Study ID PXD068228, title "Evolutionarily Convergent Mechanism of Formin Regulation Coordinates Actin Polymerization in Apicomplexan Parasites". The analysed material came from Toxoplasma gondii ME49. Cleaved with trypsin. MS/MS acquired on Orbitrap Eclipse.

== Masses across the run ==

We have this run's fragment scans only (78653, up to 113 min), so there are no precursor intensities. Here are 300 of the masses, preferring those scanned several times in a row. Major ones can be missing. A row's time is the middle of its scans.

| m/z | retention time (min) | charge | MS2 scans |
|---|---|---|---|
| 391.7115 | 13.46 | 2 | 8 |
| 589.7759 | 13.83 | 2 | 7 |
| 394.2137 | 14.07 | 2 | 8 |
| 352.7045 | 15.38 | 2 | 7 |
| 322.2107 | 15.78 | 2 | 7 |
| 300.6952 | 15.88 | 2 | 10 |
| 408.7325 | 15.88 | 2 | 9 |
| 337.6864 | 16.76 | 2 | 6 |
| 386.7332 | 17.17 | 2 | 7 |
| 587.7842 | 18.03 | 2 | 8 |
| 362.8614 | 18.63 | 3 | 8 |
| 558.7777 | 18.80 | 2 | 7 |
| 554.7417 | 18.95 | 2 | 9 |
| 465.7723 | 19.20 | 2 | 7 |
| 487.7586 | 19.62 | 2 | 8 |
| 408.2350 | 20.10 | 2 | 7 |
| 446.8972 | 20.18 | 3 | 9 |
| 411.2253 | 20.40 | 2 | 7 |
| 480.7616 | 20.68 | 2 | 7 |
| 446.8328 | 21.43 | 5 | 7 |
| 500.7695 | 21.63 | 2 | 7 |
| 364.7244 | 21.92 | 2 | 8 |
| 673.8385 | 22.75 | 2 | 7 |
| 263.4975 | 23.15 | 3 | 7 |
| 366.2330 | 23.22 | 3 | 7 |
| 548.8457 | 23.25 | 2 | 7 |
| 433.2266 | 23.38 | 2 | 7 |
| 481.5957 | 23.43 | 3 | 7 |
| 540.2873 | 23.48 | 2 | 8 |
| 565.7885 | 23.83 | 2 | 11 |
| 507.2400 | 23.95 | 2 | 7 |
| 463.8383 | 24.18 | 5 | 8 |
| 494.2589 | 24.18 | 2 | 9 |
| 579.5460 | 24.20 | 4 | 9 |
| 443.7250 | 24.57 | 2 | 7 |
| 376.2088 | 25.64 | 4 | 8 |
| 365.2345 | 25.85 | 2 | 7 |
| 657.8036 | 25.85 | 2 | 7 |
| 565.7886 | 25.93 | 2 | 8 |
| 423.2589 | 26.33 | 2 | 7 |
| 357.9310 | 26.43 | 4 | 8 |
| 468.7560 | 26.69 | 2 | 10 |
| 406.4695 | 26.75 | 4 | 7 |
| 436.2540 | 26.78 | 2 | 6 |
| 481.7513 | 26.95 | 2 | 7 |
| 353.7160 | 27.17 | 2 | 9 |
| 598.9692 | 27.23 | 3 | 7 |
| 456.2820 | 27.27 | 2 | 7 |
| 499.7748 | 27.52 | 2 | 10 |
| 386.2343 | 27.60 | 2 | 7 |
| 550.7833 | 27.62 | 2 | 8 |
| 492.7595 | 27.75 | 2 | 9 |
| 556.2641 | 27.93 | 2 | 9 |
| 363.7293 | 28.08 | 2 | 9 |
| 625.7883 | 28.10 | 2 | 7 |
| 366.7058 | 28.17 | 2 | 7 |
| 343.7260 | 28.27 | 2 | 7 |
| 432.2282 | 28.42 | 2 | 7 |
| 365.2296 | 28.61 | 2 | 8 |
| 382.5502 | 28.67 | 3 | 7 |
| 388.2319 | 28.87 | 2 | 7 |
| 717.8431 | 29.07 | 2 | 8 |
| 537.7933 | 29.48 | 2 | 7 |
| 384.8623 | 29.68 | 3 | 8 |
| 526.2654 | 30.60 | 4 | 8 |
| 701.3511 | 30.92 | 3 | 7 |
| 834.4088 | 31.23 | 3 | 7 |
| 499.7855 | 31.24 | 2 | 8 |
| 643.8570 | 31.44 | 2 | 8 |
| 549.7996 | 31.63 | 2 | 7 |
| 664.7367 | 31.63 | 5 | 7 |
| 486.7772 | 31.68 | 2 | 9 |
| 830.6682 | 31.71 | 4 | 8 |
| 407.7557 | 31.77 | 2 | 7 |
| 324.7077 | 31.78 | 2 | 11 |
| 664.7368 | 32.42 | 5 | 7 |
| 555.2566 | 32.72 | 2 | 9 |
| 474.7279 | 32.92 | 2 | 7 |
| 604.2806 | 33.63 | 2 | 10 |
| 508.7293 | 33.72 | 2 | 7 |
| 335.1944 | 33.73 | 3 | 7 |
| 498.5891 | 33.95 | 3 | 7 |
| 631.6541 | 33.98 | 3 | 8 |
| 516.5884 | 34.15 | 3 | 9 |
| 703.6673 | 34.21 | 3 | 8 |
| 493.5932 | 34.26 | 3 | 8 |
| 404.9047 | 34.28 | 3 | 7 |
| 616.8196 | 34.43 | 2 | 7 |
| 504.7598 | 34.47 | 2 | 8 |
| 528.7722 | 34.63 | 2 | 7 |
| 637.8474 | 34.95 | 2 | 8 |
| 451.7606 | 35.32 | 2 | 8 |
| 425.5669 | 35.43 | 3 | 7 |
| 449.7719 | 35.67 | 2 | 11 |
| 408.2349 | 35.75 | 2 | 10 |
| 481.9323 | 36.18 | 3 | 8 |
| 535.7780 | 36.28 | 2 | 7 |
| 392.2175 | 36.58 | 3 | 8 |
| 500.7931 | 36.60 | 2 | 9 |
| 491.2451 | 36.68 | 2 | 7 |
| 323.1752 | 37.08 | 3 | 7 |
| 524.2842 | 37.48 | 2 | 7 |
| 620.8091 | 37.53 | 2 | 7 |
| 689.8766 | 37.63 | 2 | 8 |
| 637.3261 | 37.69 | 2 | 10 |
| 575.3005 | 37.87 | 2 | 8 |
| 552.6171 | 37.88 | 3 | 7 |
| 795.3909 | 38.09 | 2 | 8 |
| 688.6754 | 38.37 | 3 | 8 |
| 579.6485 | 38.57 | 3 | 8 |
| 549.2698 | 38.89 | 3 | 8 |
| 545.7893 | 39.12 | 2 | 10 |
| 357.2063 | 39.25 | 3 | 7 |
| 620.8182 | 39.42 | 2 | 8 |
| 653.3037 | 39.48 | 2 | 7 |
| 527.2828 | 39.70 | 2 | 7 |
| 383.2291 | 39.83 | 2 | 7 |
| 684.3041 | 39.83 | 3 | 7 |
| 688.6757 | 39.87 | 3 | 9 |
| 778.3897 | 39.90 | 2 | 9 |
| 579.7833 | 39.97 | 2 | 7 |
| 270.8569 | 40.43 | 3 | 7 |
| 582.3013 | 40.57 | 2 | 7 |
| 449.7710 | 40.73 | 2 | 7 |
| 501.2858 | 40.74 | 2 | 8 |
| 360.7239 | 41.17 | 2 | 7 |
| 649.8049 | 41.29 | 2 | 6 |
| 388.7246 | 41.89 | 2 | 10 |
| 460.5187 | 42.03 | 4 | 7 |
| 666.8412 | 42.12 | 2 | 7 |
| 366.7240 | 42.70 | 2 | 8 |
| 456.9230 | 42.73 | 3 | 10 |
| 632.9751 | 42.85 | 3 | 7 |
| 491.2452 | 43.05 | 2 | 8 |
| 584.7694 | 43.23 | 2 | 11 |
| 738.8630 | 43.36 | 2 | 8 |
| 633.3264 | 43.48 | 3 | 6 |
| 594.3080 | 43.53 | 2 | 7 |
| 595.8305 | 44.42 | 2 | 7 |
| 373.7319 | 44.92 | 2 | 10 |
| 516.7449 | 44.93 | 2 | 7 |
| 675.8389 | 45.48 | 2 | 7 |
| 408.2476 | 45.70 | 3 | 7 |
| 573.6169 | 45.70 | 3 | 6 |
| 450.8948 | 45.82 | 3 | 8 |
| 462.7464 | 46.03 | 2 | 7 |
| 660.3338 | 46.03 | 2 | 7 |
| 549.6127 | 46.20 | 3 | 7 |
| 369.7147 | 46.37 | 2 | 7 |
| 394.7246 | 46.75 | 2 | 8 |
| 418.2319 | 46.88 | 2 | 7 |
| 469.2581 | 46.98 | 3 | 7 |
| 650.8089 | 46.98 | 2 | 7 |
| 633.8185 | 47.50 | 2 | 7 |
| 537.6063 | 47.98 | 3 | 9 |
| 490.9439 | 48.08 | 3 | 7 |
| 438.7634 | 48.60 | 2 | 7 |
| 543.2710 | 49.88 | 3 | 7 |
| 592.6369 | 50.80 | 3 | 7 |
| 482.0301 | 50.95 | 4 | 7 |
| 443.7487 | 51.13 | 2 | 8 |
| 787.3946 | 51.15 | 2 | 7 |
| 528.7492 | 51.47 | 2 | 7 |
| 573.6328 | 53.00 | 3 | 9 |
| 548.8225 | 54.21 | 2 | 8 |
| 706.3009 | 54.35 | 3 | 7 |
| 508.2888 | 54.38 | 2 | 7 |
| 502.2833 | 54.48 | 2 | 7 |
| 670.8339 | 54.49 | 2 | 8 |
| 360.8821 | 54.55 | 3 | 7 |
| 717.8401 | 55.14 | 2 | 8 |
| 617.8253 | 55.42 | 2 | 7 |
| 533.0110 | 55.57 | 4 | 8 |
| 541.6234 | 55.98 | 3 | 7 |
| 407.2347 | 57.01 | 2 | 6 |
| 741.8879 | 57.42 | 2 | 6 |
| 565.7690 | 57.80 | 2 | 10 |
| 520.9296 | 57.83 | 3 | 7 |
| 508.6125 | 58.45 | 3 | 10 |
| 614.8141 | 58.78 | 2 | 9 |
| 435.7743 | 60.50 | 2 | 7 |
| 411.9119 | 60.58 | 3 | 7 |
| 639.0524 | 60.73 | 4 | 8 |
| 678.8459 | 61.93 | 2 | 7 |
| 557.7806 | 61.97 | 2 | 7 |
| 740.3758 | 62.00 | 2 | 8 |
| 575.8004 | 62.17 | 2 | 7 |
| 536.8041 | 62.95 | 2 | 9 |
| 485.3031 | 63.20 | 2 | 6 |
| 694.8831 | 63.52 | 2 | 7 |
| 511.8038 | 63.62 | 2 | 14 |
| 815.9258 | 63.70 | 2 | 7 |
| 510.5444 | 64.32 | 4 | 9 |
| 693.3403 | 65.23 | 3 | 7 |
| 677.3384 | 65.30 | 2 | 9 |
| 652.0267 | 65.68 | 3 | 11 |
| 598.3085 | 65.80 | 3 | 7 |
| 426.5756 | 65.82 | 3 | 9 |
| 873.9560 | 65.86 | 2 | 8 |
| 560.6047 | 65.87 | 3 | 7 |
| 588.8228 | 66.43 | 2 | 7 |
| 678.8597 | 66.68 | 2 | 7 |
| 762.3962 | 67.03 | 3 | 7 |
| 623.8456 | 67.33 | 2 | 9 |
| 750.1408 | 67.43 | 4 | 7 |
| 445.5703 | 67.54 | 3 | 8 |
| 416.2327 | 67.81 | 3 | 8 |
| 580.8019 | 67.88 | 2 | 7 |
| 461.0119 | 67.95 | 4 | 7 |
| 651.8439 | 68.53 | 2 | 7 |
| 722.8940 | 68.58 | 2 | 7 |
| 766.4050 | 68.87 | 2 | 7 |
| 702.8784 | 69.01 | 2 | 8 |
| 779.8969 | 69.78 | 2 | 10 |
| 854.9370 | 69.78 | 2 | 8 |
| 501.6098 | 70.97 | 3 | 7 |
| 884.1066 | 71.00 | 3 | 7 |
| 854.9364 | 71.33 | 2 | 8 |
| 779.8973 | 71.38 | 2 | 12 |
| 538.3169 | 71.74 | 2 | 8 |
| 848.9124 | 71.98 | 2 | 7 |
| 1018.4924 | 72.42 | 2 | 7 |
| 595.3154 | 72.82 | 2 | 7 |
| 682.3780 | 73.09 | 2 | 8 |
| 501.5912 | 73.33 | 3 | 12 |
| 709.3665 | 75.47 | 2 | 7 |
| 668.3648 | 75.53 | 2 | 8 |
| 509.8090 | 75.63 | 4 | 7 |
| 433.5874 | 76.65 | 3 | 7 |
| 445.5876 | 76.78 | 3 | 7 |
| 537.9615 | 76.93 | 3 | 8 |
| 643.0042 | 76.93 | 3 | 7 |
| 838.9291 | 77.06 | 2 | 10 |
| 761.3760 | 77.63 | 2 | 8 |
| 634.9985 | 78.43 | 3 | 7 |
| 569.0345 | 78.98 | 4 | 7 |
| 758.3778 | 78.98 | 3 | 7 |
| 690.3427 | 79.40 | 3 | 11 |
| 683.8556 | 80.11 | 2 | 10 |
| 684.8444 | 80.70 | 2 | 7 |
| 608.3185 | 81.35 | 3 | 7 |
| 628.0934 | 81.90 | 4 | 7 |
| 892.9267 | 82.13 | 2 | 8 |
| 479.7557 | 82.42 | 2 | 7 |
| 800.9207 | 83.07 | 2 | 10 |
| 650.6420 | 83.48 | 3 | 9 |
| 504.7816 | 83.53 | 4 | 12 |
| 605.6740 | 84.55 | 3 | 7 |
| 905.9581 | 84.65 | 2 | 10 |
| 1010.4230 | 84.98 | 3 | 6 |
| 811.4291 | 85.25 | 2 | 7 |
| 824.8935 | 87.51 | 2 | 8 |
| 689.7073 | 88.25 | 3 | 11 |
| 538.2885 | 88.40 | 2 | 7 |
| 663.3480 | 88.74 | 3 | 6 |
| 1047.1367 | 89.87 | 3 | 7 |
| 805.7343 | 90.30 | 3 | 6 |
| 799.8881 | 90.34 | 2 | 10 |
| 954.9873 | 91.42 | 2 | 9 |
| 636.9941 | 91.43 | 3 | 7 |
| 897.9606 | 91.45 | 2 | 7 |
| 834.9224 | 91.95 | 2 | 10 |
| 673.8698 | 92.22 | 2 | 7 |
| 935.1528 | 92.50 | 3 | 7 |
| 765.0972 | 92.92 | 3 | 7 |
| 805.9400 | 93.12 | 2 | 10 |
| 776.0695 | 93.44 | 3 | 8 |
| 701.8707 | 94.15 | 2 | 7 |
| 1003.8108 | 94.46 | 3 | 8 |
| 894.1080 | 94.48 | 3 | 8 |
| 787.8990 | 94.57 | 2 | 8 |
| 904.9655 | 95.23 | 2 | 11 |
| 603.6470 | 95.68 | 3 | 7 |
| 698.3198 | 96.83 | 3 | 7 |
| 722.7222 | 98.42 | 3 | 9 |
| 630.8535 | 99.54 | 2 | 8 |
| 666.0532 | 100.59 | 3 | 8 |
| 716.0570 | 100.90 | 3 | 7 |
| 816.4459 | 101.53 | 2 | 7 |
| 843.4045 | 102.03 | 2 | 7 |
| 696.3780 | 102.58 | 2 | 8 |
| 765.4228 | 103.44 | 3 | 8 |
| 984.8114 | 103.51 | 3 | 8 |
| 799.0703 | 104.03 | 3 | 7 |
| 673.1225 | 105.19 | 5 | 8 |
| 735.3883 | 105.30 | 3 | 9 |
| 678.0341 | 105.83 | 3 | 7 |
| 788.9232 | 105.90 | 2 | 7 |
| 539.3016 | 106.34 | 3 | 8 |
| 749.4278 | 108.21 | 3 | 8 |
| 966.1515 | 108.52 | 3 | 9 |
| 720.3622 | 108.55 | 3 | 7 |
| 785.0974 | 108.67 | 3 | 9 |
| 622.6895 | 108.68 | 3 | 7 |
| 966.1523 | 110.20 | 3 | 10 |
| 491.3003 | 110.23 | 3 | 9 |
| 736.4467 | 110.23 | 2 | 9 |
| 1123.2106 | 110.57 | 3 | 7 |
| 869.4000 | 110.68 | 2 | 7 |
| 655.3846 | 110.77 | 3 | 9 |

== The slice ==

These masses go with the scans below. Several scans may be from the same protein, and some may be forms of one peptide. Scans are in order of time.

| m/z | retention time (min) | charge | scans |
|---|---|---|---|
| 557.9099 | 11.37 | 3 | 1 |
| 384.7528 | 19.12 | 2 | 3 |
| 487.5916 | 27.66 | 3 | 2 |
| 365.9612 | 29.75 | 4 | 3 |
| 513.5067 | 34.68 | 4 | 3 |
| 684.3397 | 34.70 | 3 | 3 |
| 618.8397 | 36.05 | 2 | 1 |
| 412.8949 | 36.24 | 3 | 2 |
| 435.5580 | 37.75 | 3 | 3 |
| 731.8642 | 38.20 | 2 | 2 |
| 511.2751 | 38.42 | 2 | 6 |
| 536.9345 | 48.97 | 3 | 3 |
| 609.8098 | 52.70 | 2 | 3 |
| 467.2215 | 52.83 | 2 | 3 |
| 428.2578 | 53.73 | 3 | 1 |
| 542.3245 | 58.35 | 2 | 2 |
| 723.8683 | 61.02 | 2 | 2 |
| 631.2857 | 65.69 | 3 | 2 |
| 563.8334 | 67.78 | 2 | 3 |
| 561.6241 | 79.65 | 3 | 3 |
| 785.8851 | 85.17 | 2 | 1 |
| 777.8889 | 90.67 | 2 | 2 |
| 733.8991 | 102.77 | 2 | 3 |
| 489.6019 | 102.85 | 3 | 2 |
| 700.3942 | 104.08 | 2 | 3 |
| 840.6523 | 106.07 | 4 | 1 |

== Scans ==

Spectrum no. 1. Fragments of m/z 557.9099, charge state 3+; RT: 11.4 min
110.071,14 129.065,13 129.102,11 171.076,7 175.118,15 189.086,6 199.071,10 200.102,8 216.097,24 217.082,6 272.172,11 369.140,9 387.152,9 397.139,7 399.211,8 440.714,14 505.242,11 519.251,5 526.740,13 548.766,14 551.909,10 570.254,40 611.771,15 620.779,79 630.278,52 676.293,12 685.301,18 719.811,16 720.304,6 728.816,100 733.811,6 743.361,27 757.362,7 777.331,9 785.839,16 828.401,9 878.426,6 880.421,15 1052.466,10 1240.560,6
Matched peaks: 175.118 y1 +R, 399.211 y3 +SH, 630.278 y5 +AC[Carbamidomethyl], 743.361 y6 +I, 880.421 y7 +H, 440.714 y7++, 1052.466 y9 +GD, 526.740 y9++, 570.254 y10++ +S, 1240.560 y11 +T, 620.779 y11++, 685.301 y12++ +E, 728.816 y13++ +S, 785.839 y14++ +N, 216.097 b2 +TN, 611.771 y11-H2O++, 676.293 y12-H2O++, 719.811 y13-H2O++, 720.304 y13-NH3++, 777.331 y14-NH3++, 199.071 b2-NH3, 551.909 parent-H2O+++, 171.076 internal TS-H2O, 189.086 internal TS, 217.082 internal SE, 110.071 H immonium
Shortlist:
1) TNSETSGDHIAC[Carbamidomethyl]SHR (0.99)

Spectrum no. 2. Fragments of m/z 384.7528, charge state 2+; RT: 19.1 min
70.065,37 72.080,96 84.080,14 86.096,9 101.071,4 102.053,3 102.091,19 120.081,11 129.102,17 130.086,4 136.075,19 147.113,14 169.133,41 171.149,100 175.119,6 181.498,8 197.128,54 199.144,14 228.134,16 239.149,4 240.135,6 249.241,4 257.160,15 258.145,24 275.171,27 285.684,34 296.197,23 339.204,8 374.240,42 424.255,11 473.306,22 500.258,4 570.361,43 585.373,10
Matched peaks: 147.113 y1 +K, 275.171 y2 +Q, 374.240 y3 +V, 473.306 y4 +V, 570.361 y5 +P, 285.684 y5++, 199.144 b2 +VV, 296.197 b3 +P, 129.102 y1-H2O, 130.086 y1-NH3, 257.160 y2-H2O, 258.145 y2-NH3, 171.149 a2, 169.133 internal VP-CO, 197.128 internal VP, 228.134 internal VQ, 424.255 internal PVVQ, 70.065 P immonium, 72.080 V immonium, 84.080 K-NH3 immonium, 101.071 Q immonium
Shortlist:
1) VVPVVQK (0.99)

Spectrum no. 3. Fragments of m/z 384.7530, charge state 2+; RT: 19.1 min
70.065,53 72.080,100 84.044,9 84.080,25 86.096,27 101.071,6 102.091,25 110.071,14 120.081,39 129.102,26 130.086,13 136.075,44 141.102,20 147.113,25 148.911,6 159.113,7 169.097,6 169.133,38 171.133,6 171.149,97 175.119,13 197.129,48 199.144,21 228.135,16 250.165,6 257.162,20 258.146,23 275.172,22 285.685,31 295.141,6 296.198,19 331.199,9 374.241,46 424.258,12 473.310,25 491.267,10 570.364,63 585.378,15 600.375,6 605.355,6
Same precursor as scan 2 and at about the same time. Recurring here: scan 2's b2, b3, y1, y2, y3, y4, y5 and y5++.
Matched peaks: 147.113 y1 +K, 275.172 y2 +Q, 374.241 y3 +V, 473.310 y4 +V, 570.364 y5 +P, 285.685 y5++, 199.144 b2 +VV, 296.198 b3 +P, 129.102 y1-H2O, 130.086 y1-NH3, 257.162 y2-H2O, 258.146 y2-NH3, 171.149 a2, 169.133 internal VP-CO, 197.129 internal VP, 228.135 internal VQ, 424.258 internal PVVQ, 70.065 P immonium, 72.080 V immonium, 84.044 Q-NH3 immonium, 84.080 K-NH3 immonium, 101.071 Q immonium
Shortlist:
1) VVPVVQK (0.99)

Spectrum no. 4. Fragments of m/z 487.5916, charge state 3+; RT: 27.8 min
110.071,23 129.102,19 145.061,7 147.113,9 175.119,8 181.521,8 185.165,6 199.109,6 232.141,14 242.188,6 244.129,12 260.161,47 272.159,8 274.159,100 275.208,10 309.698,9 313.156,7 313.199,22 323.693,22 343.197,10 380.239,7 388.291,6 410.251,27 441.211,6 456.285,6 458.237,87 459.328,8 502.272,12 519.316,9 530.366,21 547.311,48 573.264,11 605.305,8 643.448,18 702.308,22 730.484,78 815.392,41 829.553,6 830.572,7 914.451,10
Matched peaks: 175.119 y1 +R, 232.141 y2 +G, 458.237 y4 +PE, 573.264 y5 +D, 702.308 y6 +E, 815.392 y7 +L, 313.199 b3 +RGV, 410.251 b4 +P, 547.311 b5 +H, 274.159 b5++, 323.693 b6++ +V, 380.239 b7++ +L, 502.272 b9++ +ED, 441.211 y4-NH3, 519.316 a5, 110.071 H immonium
Shortlist:
1) RGVPHVLEDPEGR (0.99)

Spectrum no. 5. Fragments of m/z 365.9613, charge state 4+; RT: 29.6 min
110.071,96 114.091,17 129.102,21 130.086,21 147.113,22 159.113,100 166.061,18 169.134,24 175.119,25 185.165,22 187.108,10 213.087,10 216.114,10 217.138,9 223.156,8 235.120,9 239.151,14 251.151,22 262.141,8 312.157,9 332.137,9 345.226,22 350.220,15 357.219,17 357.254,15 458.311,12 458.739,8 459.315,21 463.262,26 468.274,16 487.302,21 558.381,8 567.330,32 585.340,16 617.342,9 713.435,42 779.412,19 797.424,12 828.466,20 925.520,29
Matched peaks: 147.113 y1 +K, 262.141 y2 +D, 713.435 y6, 357.219 y6++, 828.466 y7 +D, 925.520 y8 +P, 463.262 y8++, 187.108 b2 +SV, 129.102 y1-H2O, 130.086 y1-NH3, 159.113 a2, 213.087 internal PD, 223.156 internal IH-CO, 235.120 internal HP, 251.151 internal IH, 312.157 internal PDV, 350.220 internal VIH, 110.071 H immonium
Shortlist:
1) SVVIHPDVRPVDK (0.99)

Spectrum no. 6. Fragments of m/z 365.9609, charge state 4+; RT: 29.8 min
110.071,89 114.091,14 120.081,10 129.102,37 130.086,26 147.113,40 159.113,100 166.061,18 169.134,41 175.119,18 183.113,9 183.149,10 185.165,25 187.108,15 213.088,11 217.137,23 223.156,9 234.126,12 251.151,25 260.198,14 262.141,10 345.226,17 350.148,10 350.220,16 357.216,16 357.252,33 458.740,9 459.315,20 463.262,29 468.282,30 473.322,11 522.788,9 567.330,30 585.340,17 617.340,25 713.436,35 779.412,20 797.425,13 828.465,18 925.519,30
Same precursor as scan 5 and at about the same time. Shared peaks include scan 5's b2, y1, y2, y6, y6++, y7, y8 and y8++.
Matched peaks: 147.113 y1 +K, 262.141 y2 +D, 713.436 y6, 357.216 y6++, 828.465 y7 +D, 925.519 y8 +P, 463.262 y8++, 187.108 b2 +SV, 129.102 y1-H2O, 130.086 y1-NH3, 522.788 y9-H2O++, 159.113 a2, 213.088 internal PD, 223.156 internal IH-CO, 251.151 internal IH, 350.148 internal HPD, 350.220 internal VIH, 110.071 H immonium
Shortlist:
1) SVVIHPDVRPVDK (0.99)

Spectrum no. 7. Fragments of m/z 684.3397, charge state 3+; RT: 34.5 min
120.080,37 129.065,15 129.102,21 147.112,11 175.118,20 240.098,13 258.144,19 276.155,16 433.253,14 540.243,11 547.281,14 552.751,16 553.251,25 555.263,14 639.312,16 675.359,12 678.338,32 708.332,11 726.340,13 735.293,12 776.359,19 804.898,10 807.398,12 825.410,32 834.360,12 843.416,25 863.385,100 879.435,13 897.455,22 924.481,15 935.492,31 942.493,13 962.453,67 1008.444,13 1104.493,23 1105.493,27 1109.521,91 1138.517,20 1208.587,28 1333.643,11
Matched peaks: 147.112 y1 +K, 276.155 y2 +E, 547.281 y4 +RD, 776.359 y6 +ND, 863.385 y7 +S, 962.453 y8 +V, 1109.521 y9 +F, 555.263 y9++, 1208.587 y10 +V, 804.898 y14++, 897.455 y16++ +GK, 843.416 b8, 942.493 b9 +V, 129.102 y1-H2O, 258.144 y2-H2O, 240.098 b2-H2O, 540.243 b5-H2O, 639.312 b6-H2O, 726.340 b7-H2O, 825.410 b8-H2O, 924.481 b9-H2O, 678.338 parent-H2O+++, 120.080 F immonium
Shortlist:
1) EQGKDVSVVFVSNDRDEK (0.99)

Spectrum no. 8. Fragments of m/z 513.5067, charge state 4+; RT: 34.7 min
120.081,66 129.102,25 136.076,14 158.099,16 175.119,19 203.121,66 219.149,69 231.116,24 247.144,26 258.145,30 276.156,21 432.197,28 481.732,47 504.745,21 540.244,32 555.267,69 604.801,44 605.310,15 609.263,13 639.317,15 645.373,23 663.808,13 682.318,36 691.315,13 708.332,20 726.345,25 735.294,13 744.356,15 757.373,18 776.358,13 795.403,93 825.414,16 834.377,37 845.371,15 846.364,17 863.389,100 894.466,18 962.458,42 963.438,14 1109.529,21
The same neutral mass as scan 7, in a different charge state and at about the same time. Shared peaks include scan 7's y2, y6, y7, y8, y9 and y9++.
Matched peaks: 276.156 y2 +EK, 776.358 y6, 863.389 y7 +S, 432.197 y7++, 962.458 y8 +V, 481.732 y8++, 1109.529 y9 +F, 555.267 y9++, 604.801 y10++ +V, 744.356 b7, 129.102 y1-H2O, 258.145 y2-H2O, 845.371 y7-H2O, 846.364 y7-NH3, 540.244 b5-H2O, 639.317 b6-H2O, 726.345 b7-H2O, 825.414 b8-H2O, 219.149 internal VF-CO, 247.144 internal VF, 120.081 F immonium
Shortlist:
1) EQGKDVSVVFVSNDRDEK (0.90)

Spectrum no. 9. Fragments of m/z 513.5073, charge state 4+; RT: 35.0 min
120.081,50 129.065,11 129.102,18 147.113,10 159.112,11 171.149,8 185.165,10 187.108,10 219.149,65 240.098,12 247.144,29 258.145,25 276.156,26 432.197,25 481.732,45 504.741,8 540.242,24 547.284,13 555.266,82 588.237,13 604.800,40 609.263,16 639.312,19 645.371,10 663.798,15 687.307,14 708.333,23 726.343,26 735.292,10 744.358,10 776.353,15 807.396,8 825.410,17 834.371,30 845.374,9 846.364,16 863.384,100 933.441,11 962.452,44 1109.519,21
The same precursor as scan 8 and at about the same time. The peaks in common include that scan's y6, y7, y7++, y8, y8++, y9, y9++ and y10++.
Matched peaks: 147.113 y1 +K, 276.156 y2 +E, 547.284 y4 +RD, 776.353 y6 +ND, 863.384 y7 +S, 432.197 y7++, 962.452 y8 +V, 481.732 y8++, 1109.519 y9 +F, 555.266 y9++, 604.800 y10++ +V, 744.358 b7, 129.102 y1-H2O, 258.145 y2-H2O, 845.374 y7-H2O, 846.364 y7-NH3, 240.098 b2-H2O, 540.242 b5-H2O, 639.312 b6-H2O, 726.343 b7-H2O, 825.410 b8-H2O, 159.112 internal VS-CO, 187.108 internal VS, 219.149 internal VF-CO, 247.144 internal VF, 120.081 F immonium
Shortlist:
1) EQGKDVSVVFVSNDRDEK (0.99)

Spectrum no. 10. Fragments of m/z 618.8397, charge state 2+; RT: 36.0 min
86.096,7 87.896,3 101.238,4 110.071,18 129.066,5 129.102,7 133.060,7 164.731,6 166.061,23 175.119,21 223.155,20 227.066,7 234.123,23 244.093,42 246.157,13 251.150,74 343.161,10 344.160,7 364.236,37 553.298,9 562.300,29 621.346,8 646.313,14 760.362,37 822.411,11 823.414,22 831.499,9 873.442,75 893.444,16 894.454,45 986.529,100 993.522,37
Matched peaks: 175.119 y1 +R, 246.157 y2 +A, 646.313 y6, 760.362 y7 +N, 873.442 y8 +L, 986.529 y9 +L, 562.300 y10++ +H, 251.150 b2 +IH, 364.236 b3 +L, 553.298 y10-H2O++, 223.155 a2, 86.096 L/I immonium, 110.071 H immonium
Shortlist:
1) IHLLNAAEEAR (0.99)

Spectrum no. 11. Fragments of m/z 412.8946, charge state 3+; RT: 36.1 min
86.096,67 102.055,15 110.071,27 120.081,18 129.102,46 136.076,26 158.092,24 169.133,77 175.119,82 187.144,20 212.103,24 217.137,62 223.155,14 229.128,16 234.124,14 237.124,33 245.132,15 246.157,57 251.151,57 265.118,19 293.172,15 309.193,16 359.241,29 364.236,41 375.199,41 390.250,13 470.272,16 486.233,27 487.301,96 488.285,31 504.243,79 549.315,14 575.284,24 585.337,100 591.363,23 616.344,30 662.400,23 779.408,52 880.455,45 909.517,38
Same neutral mass as scan 10, at another charge and at about the same time. Shared peaks include that scan's b2, b3, y1 and y2.
Matched peaks: 175.119 y1 +R, 246.157 y2 +A, 375.199 y3 +E, 504.243 y4 +E, 575.284 y5 +A, 251.151 b2 +IH, 364.236 b3 +L, 591.363 b5 +LN, 662.400 b6 +A, 158.092 y1-NH3, 229.128 y2-NH3, 486.233 y4-H2O, 223.155 a2, 86.096 L/I immonium, 102.055 E immonium, 110.071 H immonium
Shortlist:
1) IHLLNAAEEAR (0.99)
Apparently also in the isolation window: LMLTYEPSKR, charge 3, m/z 413.23; its peaks: 245.132 b2, 487.301 y4, 616.344 y5, 779.408 y6, 880.455 y7

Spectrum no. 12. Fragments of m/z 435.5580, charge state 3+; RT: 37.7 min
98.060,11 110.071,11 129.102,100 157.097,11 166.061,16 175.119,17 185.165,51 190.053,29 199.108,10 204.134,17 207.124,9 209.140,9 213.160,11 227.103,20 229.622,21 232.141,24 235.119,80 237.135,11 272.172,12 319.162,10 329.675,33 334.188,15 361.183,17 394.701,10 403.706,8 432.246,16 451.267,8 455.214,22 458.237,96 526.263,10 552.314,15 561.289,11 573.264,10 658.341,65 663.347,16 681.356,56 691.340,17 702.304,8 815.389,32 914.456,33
Compared with scan 4, the neutral mass is about 156.10 Da lighter. Shared peaks include scan 4's y1, y2, y4, y5, y6 and y7. Moved by the same mass: scan 4's b3 to 157.097 (b2 here).
Matched peaks: 175.119 y1 +R, 232.141 y2 +G, 361.183 y3 +E, 458.237 y4 +P, 229.622 y4++, 573.264 y5 +D, 702.304 y6 +E, 815.389 y7 +L, 914.456 y8 +V, 526.263 y9++ +H, 157.097 b2 +GV, 129.102 a2, 334.188 internal VPH, 455.214 internal LEDP, 691.340 internal PHVLED, 110.071 H immonium
Shortlist:
1) GVPHVLEDPEGR (0.99)

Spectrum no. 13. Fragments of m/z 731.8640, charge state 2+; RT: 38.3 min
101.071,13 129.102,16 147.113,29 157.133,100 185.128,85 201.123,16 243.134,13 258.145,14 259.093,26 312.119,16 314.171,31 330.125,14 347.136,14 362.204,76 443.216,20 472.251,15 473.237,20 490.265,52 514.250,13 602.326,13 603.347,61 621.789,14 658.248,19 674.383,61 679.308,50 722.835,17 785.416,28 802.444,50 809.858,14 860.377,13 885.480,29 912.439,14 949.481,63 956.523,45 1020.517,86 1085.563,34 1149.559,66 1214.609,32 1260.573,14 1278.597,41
Matched peaks: 147.113 y1 +K, 362.204 y3 +SQ, 490.265 y4 +Q, 603.347 y5 +L, 674.383 y6 +A, 802.444 y7 +Q, 949.481 y8 +M[Oxidation], 1020.517 y9 +A, 1149.559 y10 +E, 1278.597 y11 +E, 185.128 b2 +AL, 314.171 b3 +E, 443.216 b4 +E, 514.250 b5 +A, 860.377 b8 +M[Oxidation]QA, 129.102 y1-H2O, 258.145 y2-NH3, 472.251 y4-H2O, 473.237 y4-NH3, 785.416 y7-NH3, 885.480 y8-CH4SO, 956.523 y9-CH4SO, 1085.563 y10-CH4SO, 1214.609 y11-CH4SO, 157.133 a2, 243.134 internal LE, 259.093 internal EE, 347.136 internal AM[Oxidation]Q, 101.071 Q immonium
Shortlist:
1) ALEEAM[Oxidation]QALQSQK (0.99)

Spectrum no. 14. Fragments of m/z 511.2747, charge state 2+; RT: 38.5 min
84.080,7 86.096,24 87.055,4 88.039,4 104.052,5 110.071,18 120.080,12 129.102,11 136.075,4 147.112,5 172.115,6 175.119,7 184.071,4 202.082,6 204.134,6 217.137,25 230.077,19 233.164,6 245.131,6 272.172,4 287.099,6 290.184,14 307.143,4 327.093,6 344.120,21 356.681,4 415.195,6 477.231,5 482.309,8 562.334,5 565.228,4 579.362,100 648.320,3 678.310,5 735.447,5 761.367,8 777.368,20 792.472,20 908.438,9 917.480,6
Matched peaks: 175.119 y1 +R, 272.172 y2 +P, 482.309 y4 +PL, 579.362 y5 +P, 290.184 y5++, 735.447 y7 +GV, 792.472 y8 +G, 230.077 b2 +ND, 287.099 b3 +G, 344.120 b4 +G, 562.334 y5-NH3, 327.093 b4-NH3, 87.055 a1, 202.082 a2, 86.096 L/I immonium, 88.039 D immonium
Shortlist:
1) NDGGVPPLPR (0.99)

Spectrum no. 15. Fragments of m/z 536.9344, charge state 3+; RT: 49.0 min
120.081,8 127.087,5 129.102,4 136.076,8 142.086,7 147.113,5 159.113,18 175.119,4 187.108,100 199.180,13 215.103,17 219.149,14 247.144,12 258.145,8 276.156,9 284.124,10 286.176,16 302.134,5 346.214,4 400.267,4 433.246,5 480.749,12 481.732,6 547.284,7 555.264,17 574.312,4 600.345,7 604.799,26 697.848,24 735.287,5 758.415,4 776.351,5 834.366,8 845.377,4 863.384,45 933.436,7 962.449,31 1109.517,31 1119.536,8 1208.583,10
Against scan 7, this peptide measures about 442.22 Da lighter. Recurring here: that scan's y2, y4, y6, y7, y8, y9, y9++ and y10.
Matched peaks: 147.113 y1 +K, 276.156 y2 +E, 547.284 y4 +RD, 776.351 y6 +ND, 863.384 y7 +S, 962.449 y8 +V, 481.732 y8++, 1109.517 y9 +F, 555.264 y9++, 1208.583 y10 +V, 604.799 y10++, 697.848 y12++ +SV, 215.103 b2 +DV, 302.134 b3 +S, 129.102 y1-H2O, 258.145 y2-H2O, 845.377 y7-H2O, 284.124 b3-H2O, 187.108 a2, 219.149 internal VF-CO, 247.144 internal VF, 286.176 internal VSV, 346.214 internal VVF, 433.246 internal SVVF, 120.081 F immonium
Shortlist:
1) DVSVVFVSNDRDEK (0.99)

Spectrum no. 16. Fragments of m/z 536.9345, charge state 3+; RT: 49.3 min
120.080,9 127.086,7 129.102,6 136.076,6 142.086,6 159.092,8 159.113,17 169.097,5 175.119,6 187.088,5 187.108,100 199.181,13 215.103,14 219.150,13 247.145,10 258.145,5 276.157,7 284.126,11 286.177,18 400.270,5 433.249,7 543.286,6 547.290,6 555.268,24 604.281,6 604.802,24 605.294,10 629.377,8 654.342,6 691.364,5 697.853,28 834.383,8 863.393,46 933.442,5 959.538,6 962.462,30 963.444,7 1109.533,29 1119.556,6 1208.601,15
The same precursor as scan 15 and at about the same time. Recurring here: scan 15's y4, y7, y8, y9, y9++, y10, y10++ and y12++.
Matched peaks: 276.157 y2 +EK, 547.290 y4 +RD, 863.393 y7 +SND, 962.462 y8 +V, 1109.533 y9 +F, 555.268 y9++, 1208.601 y10 +V, 604.802 y10++, 654.342 y11++ +V, 697.853 y12++ +S, 215.103 b2 +DV, 129.102 y1-H2O, 258.145 y2-H2O, 187.088 y3-H2O++, 284.126 b3-H2O, 187.108 a2, 219.150 internal VF-CO, 247.145 internal VF, 286.177 internal VSV, 433.249 internal SVVF, 120.080 F immonium
Shortlist:
1) DVSVVFVSNDRDEK (0.99)

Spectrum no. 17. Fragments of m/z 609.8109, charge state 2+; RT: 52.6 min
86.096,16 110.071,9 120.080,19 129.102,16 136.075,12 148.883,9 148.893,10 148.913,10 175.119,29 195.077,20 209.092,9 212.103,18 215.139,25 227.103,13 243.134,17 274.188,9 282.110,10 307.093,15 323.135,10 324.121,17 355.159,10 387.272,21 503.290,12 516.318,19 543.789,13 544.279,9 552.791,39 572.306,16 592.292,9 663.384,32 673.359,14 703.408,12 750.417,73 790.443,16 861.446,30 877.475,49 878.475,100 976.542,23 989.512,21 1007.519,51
Matched peaks: 175.119 y1 +R, 274.188 y2 +V, 387.272 y3 +L, 516.318 y4 +E, 663.384 y5 +F, 750.417 y6 +S, 878.475 y7 +Q, 1007.519 y8 +E, 552.791 y9++ +P, 212.103 b2 +NP, 861.446 y7-NH3, 989.512 y8-H2O, 543.789 y9-H2O++, 544.279 y9-NH3++, 195.077 b2-NH3, 323.135 b3-H2O, 324.121 b3-NH3, 209.092 internal PE-H2O, 215.139 internal EL-CO, 227.103 internal PE, 243.134 internal EL, 355.159 internal PEQ, 86.096 L/I immonium, 120.080 F immonium
Shortlist:
1) NPEQSFELVR (0.99)

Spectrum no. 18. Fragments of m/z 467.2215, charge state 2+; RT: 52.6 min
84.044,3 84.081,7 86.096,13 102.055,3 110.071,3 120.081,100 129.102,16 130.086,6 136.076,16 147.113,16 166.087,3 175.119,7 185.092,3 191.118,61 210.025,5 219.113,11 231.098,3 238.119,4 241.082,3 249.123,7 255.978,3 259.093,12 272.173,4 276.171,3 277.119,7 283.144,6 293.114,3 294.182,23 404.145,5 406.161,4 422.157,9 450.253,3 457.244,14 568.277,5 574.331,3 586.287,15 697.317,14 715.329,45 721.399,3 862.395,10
Matched peaks: 147.113 y1 +K, 294.182 y2 +F, 457.244 y3 +Y, 586.287 y4 +E, 715.329 y5 +E, 862.395 y6 +F, 219.113 b2 +AF, 129.102 y1-H2O, 130.086 y1-NH3, 276.171 y2-H2O, 568.277 y4-H2O, 697.317 y5-H2O, 191.118 a2, 231.098 internal EE-CO, 241.082 internal EE-H2O, 249.123 internal FE-CO, 259.093 internal EE, 277.119 internal FE, 293.114 internal EY, 404.145 internal EEY-H2O, 406.161 internal FEE, 422.157 internal EEY, 84.044 E-H2O immonium, 84.081 K-NH3 immonium, 102.055 E immonium, 120.081 F immonium, 136.076 Y immonium
Shortlist:
1) AFEEYFK (0.99)

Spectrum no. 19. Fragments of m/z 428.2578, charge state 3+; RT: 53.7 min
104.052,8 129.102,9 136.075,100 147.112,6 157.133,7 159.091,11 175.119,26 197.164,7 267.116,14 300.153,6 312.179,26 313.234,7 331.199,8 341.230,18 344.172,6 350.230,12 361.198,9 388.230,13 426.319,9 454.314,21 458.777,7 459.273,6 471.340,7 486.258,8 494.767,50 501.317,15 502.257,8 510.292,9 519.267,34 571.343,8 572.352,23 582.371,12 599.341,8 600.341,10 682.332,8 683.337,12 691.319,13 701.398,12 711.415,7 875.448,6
Matched peaks: 175.119 y1 +R, 388.230 y3 +NV, 501.317 y4 +L, 572.352 y5 +A, 701.398 y6 +E, 341.230 b3 +RAL, 454.314 b4 +L, 582.371 b5 +Q, 711.415 b6 +E, 313.234 a3, 426.319 a4
Shortlist:
1) RALLQEALNVR (0.99)

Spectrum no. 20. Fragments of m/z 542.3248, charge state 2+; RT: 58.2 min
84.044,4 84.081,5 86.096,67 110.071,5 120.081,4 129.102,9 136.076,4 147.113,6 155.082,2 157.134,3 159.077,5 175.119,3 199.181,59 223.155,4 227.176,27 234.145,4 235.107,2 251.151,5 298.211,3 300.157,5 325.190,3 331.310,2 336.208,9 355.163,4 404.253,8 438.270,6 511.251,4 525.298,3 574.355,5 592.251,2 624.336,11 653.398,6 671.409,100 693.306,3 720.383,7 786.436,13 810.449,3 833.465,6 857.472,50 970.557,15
Matched peaks: 147.113 y1 +K, 234.145 y2 +S, 404.253 y4 +GI, 574.355 y6 +GL, 671.409 y7 +P, 336.208 y7++, 786.436 y8 +D, 857.472 y9 +A, 970.557 y10 +L, 227.176 b2 +IL, 298.211 b3 +A, 129.102 y1-H2O, 653.398 y7-H2O, 199.181 a2, 155.082 internal PG, 300.157 internal LAD, 325.190 internal PGLG, 438.270 internal PGLGI, 84.081 K-NH3 immonium, 86.096 L/I immonium
Shortlist:
1) ILADPGLGISK (0.99)

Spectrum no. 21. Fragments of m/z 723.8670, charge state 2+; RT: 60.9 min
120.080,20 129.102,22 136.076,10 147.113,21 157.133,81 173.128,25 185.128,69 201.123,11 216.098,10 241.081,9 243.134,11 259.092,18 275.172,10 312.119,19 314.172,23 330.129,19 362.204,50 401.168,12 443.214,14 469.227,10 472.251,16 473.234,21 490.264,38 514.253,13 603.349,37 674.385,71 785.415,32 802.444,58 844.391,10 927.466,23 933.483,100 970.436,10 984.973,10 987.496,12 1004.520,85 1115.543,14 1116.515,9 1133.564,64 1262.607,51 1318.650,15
Relative to scan 13, the neutral mass is about 15.99 Da lighter. Shared peaks include that scan's b4, b5, y1, y3, y4, y5, y6 and y7. Shifted by that mass: that scan's b8 to 844.391, y8 to 933.483, y9 to 1004.520, y10 to 1133.564, y11 to 1262.607.
Matched peaks: 147.113 y1 +K, 275.172 y2 +Q, 362.204 y3 +S, 490.264 y4 +Q, 603.349 y5 +L, 674.385 y6 +A, 802.444 y7 +Q, 933.483 y8 +M, 1004.520 y9 +A, 1133.564 y10 +E, 1262.607 y11 +E, 185.128 b2 +AL, 314.172 b3 +E, 443.214 b4 +E, 514.253 b5 +A, 844.391 b8 +MQA, 129.102 y1-H2O, 472.251 y4-H2O, 473.234 y4-NH3, 785.415 y7-NH3, 987.496 y9-NH3, 1115.543 y10-H2O, 157.133 a2, 216.098 internal QS, 241.081 internal EE-H2O, 243.134 internal LE, 259.092 internal EE, 312.119 internal EEA-H2O, 330.129 internal EEA
Shortlist:
1) ALEEAMQALQSQK (0.99)

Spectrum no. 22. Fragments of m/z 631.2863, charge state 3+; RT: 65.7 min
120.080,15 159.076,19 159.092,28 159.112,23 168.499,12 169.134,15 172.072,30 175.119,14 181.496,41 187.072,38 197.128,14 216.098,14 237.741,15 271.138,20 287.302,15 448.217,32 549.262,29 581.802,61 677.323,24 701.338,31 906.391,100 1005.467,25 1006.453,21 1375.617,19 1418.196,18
Matched peaks: 175.119 y1 +R, 448.217 y4 +GES, 549.262 y5 +T, 677.323 y6 +Q, 906.391 y8 +ND, 1005.467 y9 +V, 187.072 b2 +DA, 216.098 y4-NH3++, 159.076 a2, 159.092 W immonium
Shortlist:
1) DAVTAGADWVNDQTGESR (0.90)

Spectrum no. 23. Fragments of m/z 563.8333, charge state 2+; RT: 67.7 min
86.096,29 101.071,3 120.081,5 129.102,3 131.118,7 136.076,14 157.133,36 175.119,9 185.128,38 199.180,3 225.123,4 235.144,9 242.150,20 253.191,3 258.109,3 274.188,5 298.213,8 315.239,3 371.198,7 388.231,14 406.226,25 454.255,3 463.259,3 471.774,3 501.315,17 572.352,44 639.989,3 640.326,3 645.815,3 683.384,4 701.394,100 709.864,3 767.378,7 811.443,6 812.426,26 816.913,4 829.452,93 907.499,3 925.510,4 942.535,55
Against scan 19, this peptide measures about 156.10 Da lighter. Shared peaks include scan 19's y1, y3, y4, y5 and y6. Moved by the same mass: that scan's b3 to 185.128 (b2 here), b4 to 298.213 (b3 here).
Matched peaks: 175.119 y1 +R, 274.188 y2 +V, 388.231 y3 +N, 501.315 y4 +L, 572.352 y5 +A, 701.394 y6 +E, 829.452 y7 +Q, 942.535 y8 +L, 471.774 y8++, 185.128 b2 +AL, 298.213 b3 +L, 683.384 y6-H2O, 811.443 y7-H2O, 812.426 y7-NH3, 406.226 y7-H2O++, 925.510 y8-NH3, 463.259 y8-NH3++, 157.133 a2, 242.150 internal LQ, 258.109 internal QE, 86.096 L/I immonium, 101.071 Q immonium
Shortlist:
1) ALLQEALNVR (0.99)

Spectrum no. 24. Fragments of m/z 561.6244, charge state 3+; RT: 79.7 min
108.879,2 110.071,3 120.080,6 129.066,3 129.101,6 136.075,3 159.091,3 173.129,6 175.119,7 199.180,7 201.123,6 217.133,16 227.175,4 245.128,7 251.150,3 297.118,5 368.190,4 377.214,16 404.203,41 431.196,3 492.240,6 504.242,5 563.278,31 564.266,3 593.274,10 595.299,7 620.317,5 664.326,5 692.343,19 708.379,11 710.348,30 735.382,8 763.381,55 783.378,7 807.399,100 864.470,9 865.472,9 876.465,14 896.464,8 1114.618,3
Matched peaks: 175.119 y1 +R, 377.214 y3 +TT, 492.240 y4 +D, 563.278 y5 +A, 710.348 y6 +F, 807.399 y7 +P, 404.203 y7++, 593.274 b5, 692.343 b6 +V, 763.381 b7 +A, 876.465 b8 +I, 735.382 a7, 217.133 internal PF-CO, 245.128 internal PF, 120.080 F immonium
Shortlist:
1) KMEGFVAIPFADTTR (0.99)

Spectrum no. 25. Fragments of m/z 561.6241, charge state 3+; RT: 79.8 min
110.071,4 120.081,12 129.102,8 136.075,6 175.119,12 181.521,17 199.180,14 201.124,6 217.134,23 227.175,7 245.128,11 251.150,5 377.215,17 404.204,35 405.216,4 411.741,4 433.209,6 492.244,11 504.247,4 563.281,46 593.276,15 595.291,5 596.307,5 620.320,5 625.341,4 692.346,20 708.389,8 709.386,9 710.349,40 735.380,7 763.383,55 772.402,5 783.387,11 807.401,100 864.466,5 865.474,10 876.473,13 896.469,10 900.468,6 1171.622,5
Same precursor as scan 24 and at about the same time. Shared peaks include scan 24's b8, y1, y3, y4, y5, y6, y7 and y7++.
Matched peaks: 175.119 y1 +R, 377.215 y3 +TT, 492.244 y4 +D, 563.281 y5 +A, 710.349 y6 +F, 807.401 y7 +P, 404.204 y7++, 593.276 b5, 692.346 b6 +V, 763.383 b7 +A, 876.473 b8 +I, 217.134 internal PF-CO, 245.128 internal PF, 433.209 internal EGFV, 120.081 F immonium
Shortlist:
1) KMEGFVAIPFADTTR (0.99)

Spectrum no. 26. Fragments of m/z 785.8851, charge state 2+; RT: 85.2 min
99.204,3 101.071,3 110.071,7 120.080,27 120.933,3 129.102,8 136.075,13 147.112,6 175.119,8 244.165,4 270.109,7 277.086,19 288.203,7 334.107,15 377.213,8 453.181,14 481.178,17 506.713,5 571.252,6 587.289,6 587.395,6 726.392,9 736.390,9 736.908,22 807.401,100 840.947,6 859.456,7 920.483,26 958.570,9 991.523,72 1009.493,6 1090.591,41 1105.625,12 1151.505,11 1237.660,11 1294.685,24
Compared with scan 25, the neutral mass is about 112.09 Da lighter. Recurring here: that scan's y1, y3 and y7. Moved by the same mass: scan 25's b5 to 481.178 (b4 here).
Matched peaks: 175.119 y1 +R, 377.213 y3 +TT, 807.401 y7, 920.483 y8 +I, 991.523 y9 +A, 1090.591 y10 +V, 1237.660 y11 +F, 1294.685 y12 +G, 277.086 b2 +M[Oxidation]E, 334.107 b3 +G, 481.178 b4 +F, 270.109 b3-CH4SO, 453.181 a4, 120.080 F immonium
Shortlist:
1) M[Oxidation]EGFVAIPFADTTR (0.99)

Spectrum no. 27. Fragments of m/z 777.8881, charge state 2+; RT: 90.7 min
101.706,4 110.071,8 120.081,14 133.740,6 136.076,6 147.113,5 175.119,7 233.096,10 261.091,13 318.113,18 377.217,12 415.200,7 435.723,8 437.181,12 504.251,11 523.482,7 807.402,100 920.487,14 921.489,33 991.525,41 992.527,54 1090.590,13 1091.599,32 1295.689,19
Compared with scan 26, this peptide measures about 15.99 Da lighter. The peaks in common include that scan's y1, y3, y7, y8, y9 and y10. Shifted by that mass: scan 26's b2 to 261.091, b3 to 318.113.
Matched peaks: 175.119 y1 +R, 377.217 y3 +TT, 807.402 y7, 920.487 y8 +I, 991.525 y9 +A, 1090.590 y10 +V, 261.091 b2 +ME, 318.113 b3 +G, 233.096 a2, 120.081 F immonium
Shortlist:
1) MEGFVAIPFADTTR (0.99)

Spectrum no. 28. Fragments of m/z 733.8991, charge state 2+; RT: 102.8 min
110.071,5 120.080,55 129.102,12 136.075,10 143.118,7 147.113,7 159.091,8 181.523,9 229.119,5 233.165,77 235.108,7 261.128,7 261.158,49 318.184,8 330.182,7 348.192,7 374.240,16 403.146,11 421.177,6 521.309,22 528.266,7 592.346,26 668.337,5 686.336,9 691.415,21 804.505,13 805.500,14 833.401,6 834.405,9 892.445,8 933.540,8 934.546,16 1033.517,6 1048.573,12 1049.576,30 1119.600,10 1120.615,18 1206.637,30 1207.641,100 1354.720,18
Matched peaks: 147.113 y1 +K, 374.240 y3 +IN, 521.309 y4 +F, 592.346 y5 +A, 691.415 y6 +V, 804.505 y7 +I, 933.540 y8 +E, 1048.573 y9 +D, 1119.600 y10 +A, 261.158 b2 +IF, 348.192 b3 +S, 1206.637 b11, 129.102 y1-H2O, 330.182 b3-H2O, 233.165 a2, 235.108 internal FS, 318.184 internal VAF, 403.146 internal SADE, 120.080 F immonium
Shortlist:
1) IFSADEIVAFINK (0.99)

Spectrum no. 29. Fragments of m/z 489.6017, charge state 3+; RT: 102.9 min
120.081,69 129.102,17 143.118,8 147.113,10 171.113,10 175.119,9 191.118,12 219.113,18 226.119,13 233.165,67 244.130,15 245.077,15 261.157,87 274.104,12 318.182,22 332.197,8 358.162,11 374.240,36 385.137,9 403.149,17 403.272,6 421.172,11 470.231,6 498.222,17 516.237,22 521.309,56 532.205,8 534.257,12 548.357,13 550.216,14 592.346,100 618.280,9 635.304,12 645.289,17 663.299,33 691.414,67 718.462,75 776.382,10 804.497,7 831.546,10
Same neutral mass as scan 28, at another charge and at about the same time. Recurring here: scan 28's b2, y1, y3, y4, y5, y6 and y7.
Matched peaks: 147.113 y1 +K, 374.240 y3 +IN, 521.309 y4 +F, 592.346 y5 +A, 691.414 y6 +V, 804.497 y7 +I, 261.157 b2 +IF, 534.257 b5 +SAD, 663.299 b6 +E, 776.382 b7 +I, 129.102 y1-H2O, 244.130 y2-NH3, 645.289 b6-H2O, 233.165 a2, 635.304 a6, 143.118 internal VA-CO, 171.113 internal VA, 191.118 internal AF-CO, 219.113 internal AF, 245.077 internal DE, 274.104 internal SAD, 318.182 internal VAF, 332.197 internal AFI, 358.162 internal DEI, 403.149 internal SADE, 421.172 internal FSAD, 120.081 F immonium
Shortlist:
1) IFSADEIVAFINK (0.99)

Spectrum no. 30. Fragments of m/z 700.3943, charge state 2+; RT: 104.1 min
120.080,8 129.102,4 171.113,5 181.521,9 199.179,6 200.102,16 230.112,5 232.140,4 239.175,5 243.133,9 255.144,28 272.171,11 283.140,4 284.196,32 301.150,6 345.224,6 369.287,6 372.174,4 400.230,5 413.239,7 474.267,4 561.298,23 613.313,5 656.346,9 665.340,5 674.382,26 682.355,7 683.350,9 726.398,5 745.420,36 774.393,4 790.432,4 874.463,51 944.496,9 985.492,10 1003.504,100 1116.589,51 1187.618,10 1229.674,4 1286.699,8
Matched peaks: 232.140 y2 +GR, 345.224 y3 +L, 474.267 y4 +E, 561.298 y5 +S, 674.382 y6 +I, 745.420 y7 +A, 874.463 y8 +E, 1003.504 y9 +E, 1116.589 y10 +I, 1229.674 y11 +I, 1286.699 y12 +G, 171.113 b2 +LG, 284.196 b3 +I, 726.398 b7, 985.492 y9-H2O, 243.133 internal IE, 372.174 internal IEE, 413.239 internal GIIE
Shortlist:
1) LGIIEEAISELGR (0.99)

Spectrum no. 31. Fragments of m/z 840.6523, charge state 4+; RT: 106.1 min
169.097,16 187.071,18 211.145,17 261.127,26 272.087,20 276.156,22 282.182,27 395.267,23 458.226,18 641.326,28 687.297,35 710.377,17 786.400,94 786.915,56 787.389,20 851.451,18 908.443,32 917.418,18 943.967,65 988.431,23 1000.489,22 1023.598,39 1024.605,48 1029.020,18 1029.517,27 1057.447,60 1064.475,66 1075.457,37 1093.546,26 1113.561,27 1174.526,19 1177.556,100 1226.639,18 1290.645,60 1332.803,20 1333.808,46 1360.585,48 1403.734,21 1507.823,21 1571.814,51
Matched peaks: 276.156 y2 +EK, 641.326 y5 +HLD, 917.418 y7 +M[Oxidation]E, 1064.475 y8 +F, 1177.556 y9 +L, 1290.645 y10 +I, 1403.734 y11 +L, 1571.814 y13 +PA, 908.443 y15++ +DE, 943.967 y16++ +A, 1029.020 y18++ +GI, 1093.546 y19++ +E, 458.226 b4, 687.297 b6 +ND, 988.431 b9 +VSD, 1075.457 b10 +S, 1174.526 b11 +V, 1360.585 b13 +EG, 1113.561 y9-CH4SO, 1226.639 y10-CH4SO, 1507.823 y13-CH4SO, 1057.447 b10-H2O, 169.097 internal PA, 187.071 internal EG, 282.182 internal PAL, 395.267 internal PALI, 1029.517 y18++ isotope
Shortlist:
1) DKDVNDVSDSVEGIADEPALILFM[Oxidation]EHLDEK (0.98)

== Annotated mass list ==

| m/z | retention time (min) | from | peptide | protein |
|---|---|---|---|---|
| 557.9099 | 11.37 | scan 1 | TNSETSGDHIAC[Carbamidomethyl]SHR | Dihydropteroate synthase (A0A125YMN5) |
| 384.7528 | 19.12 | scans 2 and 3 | VVPVVQK | Dihydropteroate synthase (A0A125YMN5) |
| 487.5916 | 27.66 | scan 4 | RGVPHVLEDPEGR | Apicoplast-associated thioredoxin family protein Atrx1 (S8EUK3) |
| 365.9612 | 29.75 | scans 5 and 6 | SVVIHPDVRPVDK | Dihydropteroate synthase (A0A125YMN5) |
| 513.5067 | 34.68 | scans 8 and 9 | EQGKDVSVVFVSNDRDEK | Apicoplast-associated thioredoxin family protein Atrx1 (S8EUK3) |
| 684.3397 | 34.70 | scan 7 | EQGKDVSVVFVSNDRDEK | Apicoplast-associated thioredoxin family protein Atrx1 (S8EUK3) |
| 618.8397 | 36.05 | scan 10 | IHLLNAAEEAR | Dihydropteroate synthase (A0A125YMN5) |
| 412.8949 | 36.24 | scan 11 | IHLLNAAEEAR | Dihydropteroate synthase (A0A125YMN5) |
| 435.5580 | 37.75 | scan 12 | GVPHVLEDPEGR | Apicoplast-associated thioredoxin family protein Atrx1 (S8EUK3) |
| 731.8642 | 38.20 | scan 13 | ALEEAM[Oxidation]QALQSQK | Apicoplast-associated thioredoxin family protein Atrx1 (S8EUK3) |
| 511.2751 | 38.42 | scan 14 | NDGGVPPLPR | Apicoplast-associated thioredoxin family protein Atrx1 (S8EUK3) |
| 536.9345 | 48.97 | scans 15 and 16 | DVSVVFVSNDRDEK | Apicoplast-associated thioredoxin family protein Atrx1 (S8EUK3) |
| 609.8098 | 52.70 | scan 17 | NPEQSFELVR | Dihydropteroate synthase (A0A125YMN5) |
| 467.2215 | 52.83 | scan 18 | AFEEYFK | Apicoplast-associated thioredoxin family protein Atrx1 (S8EUK3) |
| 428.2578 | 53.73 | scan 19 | RALLQEALNVR | Apicoplast-associated thioredoxin family protein Atrx1 (S8EUK3) |
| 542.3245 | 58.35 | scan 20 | ILADPGLGISK | Dihydropteroate synthase (A0A125YMN5) |
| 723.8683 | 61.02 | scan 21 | ALEEAMQALQSQK | Apicoplast-associated thioredoxin family protein Atrx1 (S8EUK3) |
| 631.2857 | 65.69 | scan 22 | DAVTAGADWVNDQTGESR | Dihydropteroate synthase (A0A125YMN5) |
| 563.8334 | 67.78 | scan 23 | ALLQEALNVR | Apicoplast-associated thioredoxin family protein Atrx1 (S8EUK3) |
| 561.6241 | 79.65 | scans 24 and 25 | KMEGFVAIPFADTTR | Apicoplast-associated thioredoxin family protein Atrx1 (S8EUK3) |
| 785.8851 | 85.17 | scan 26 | M[Oxidation]EGFVAIPFADTTR | Apicoplast-associated thioredoxin family protein Atrx1 (S8EUK3) |
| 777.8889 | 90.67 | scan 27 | MEGFVAIPFADTTR | Apicoplast-associated thioredoxin family protein Atrx1 (S8EUK3) |
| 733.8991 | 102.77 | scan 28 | IFSADEIVAFINK | Apicoplast-associated thioredoxin family protein Atrx1 (S8EUK3) |
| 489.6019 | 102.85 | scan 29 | IFSADEIVAFINK | Apicoplast-associated thioredoxin family protein Atrx1 (S8EUK3) |
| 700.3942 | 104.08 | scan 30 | LGIIEEAISELGR | Dihydropteroate synthase (A0A125YMN5) |
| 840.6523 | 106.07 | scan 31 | DKDVNDVSDSVEGIADEPALILFM[Oxidation]EHLDEK | Apicoplast-associated thioredoxin family protein Atrx1 (S8EUK3) |

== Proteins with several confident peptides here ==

- Scans 1, 2, 3, 5, 6, 10, 11, 17, 20, 22 and 30: 8 peptides of Dihydropteroate synthase (TGME49_259550, A0A125YMN5). These scans cover residues 111-123, 257-269, 319-329, 338-352, 508-514, 537-554 and 618-638 of its 748 residues.
- Scans 4, 7, 8, 9, 12, 13, 14, 15, 16, 18, 19, 21, 23, 24, 25, 26, 27, 28, 29 and 31: 13 peptides of Apicoplast-associated thioredoxin family protein Atrx1 (TGME49_312110, S8EUK3). These scans cover residues 564-614, 632-644, 650-679, 687-709 and 763-775 of its 790 residues.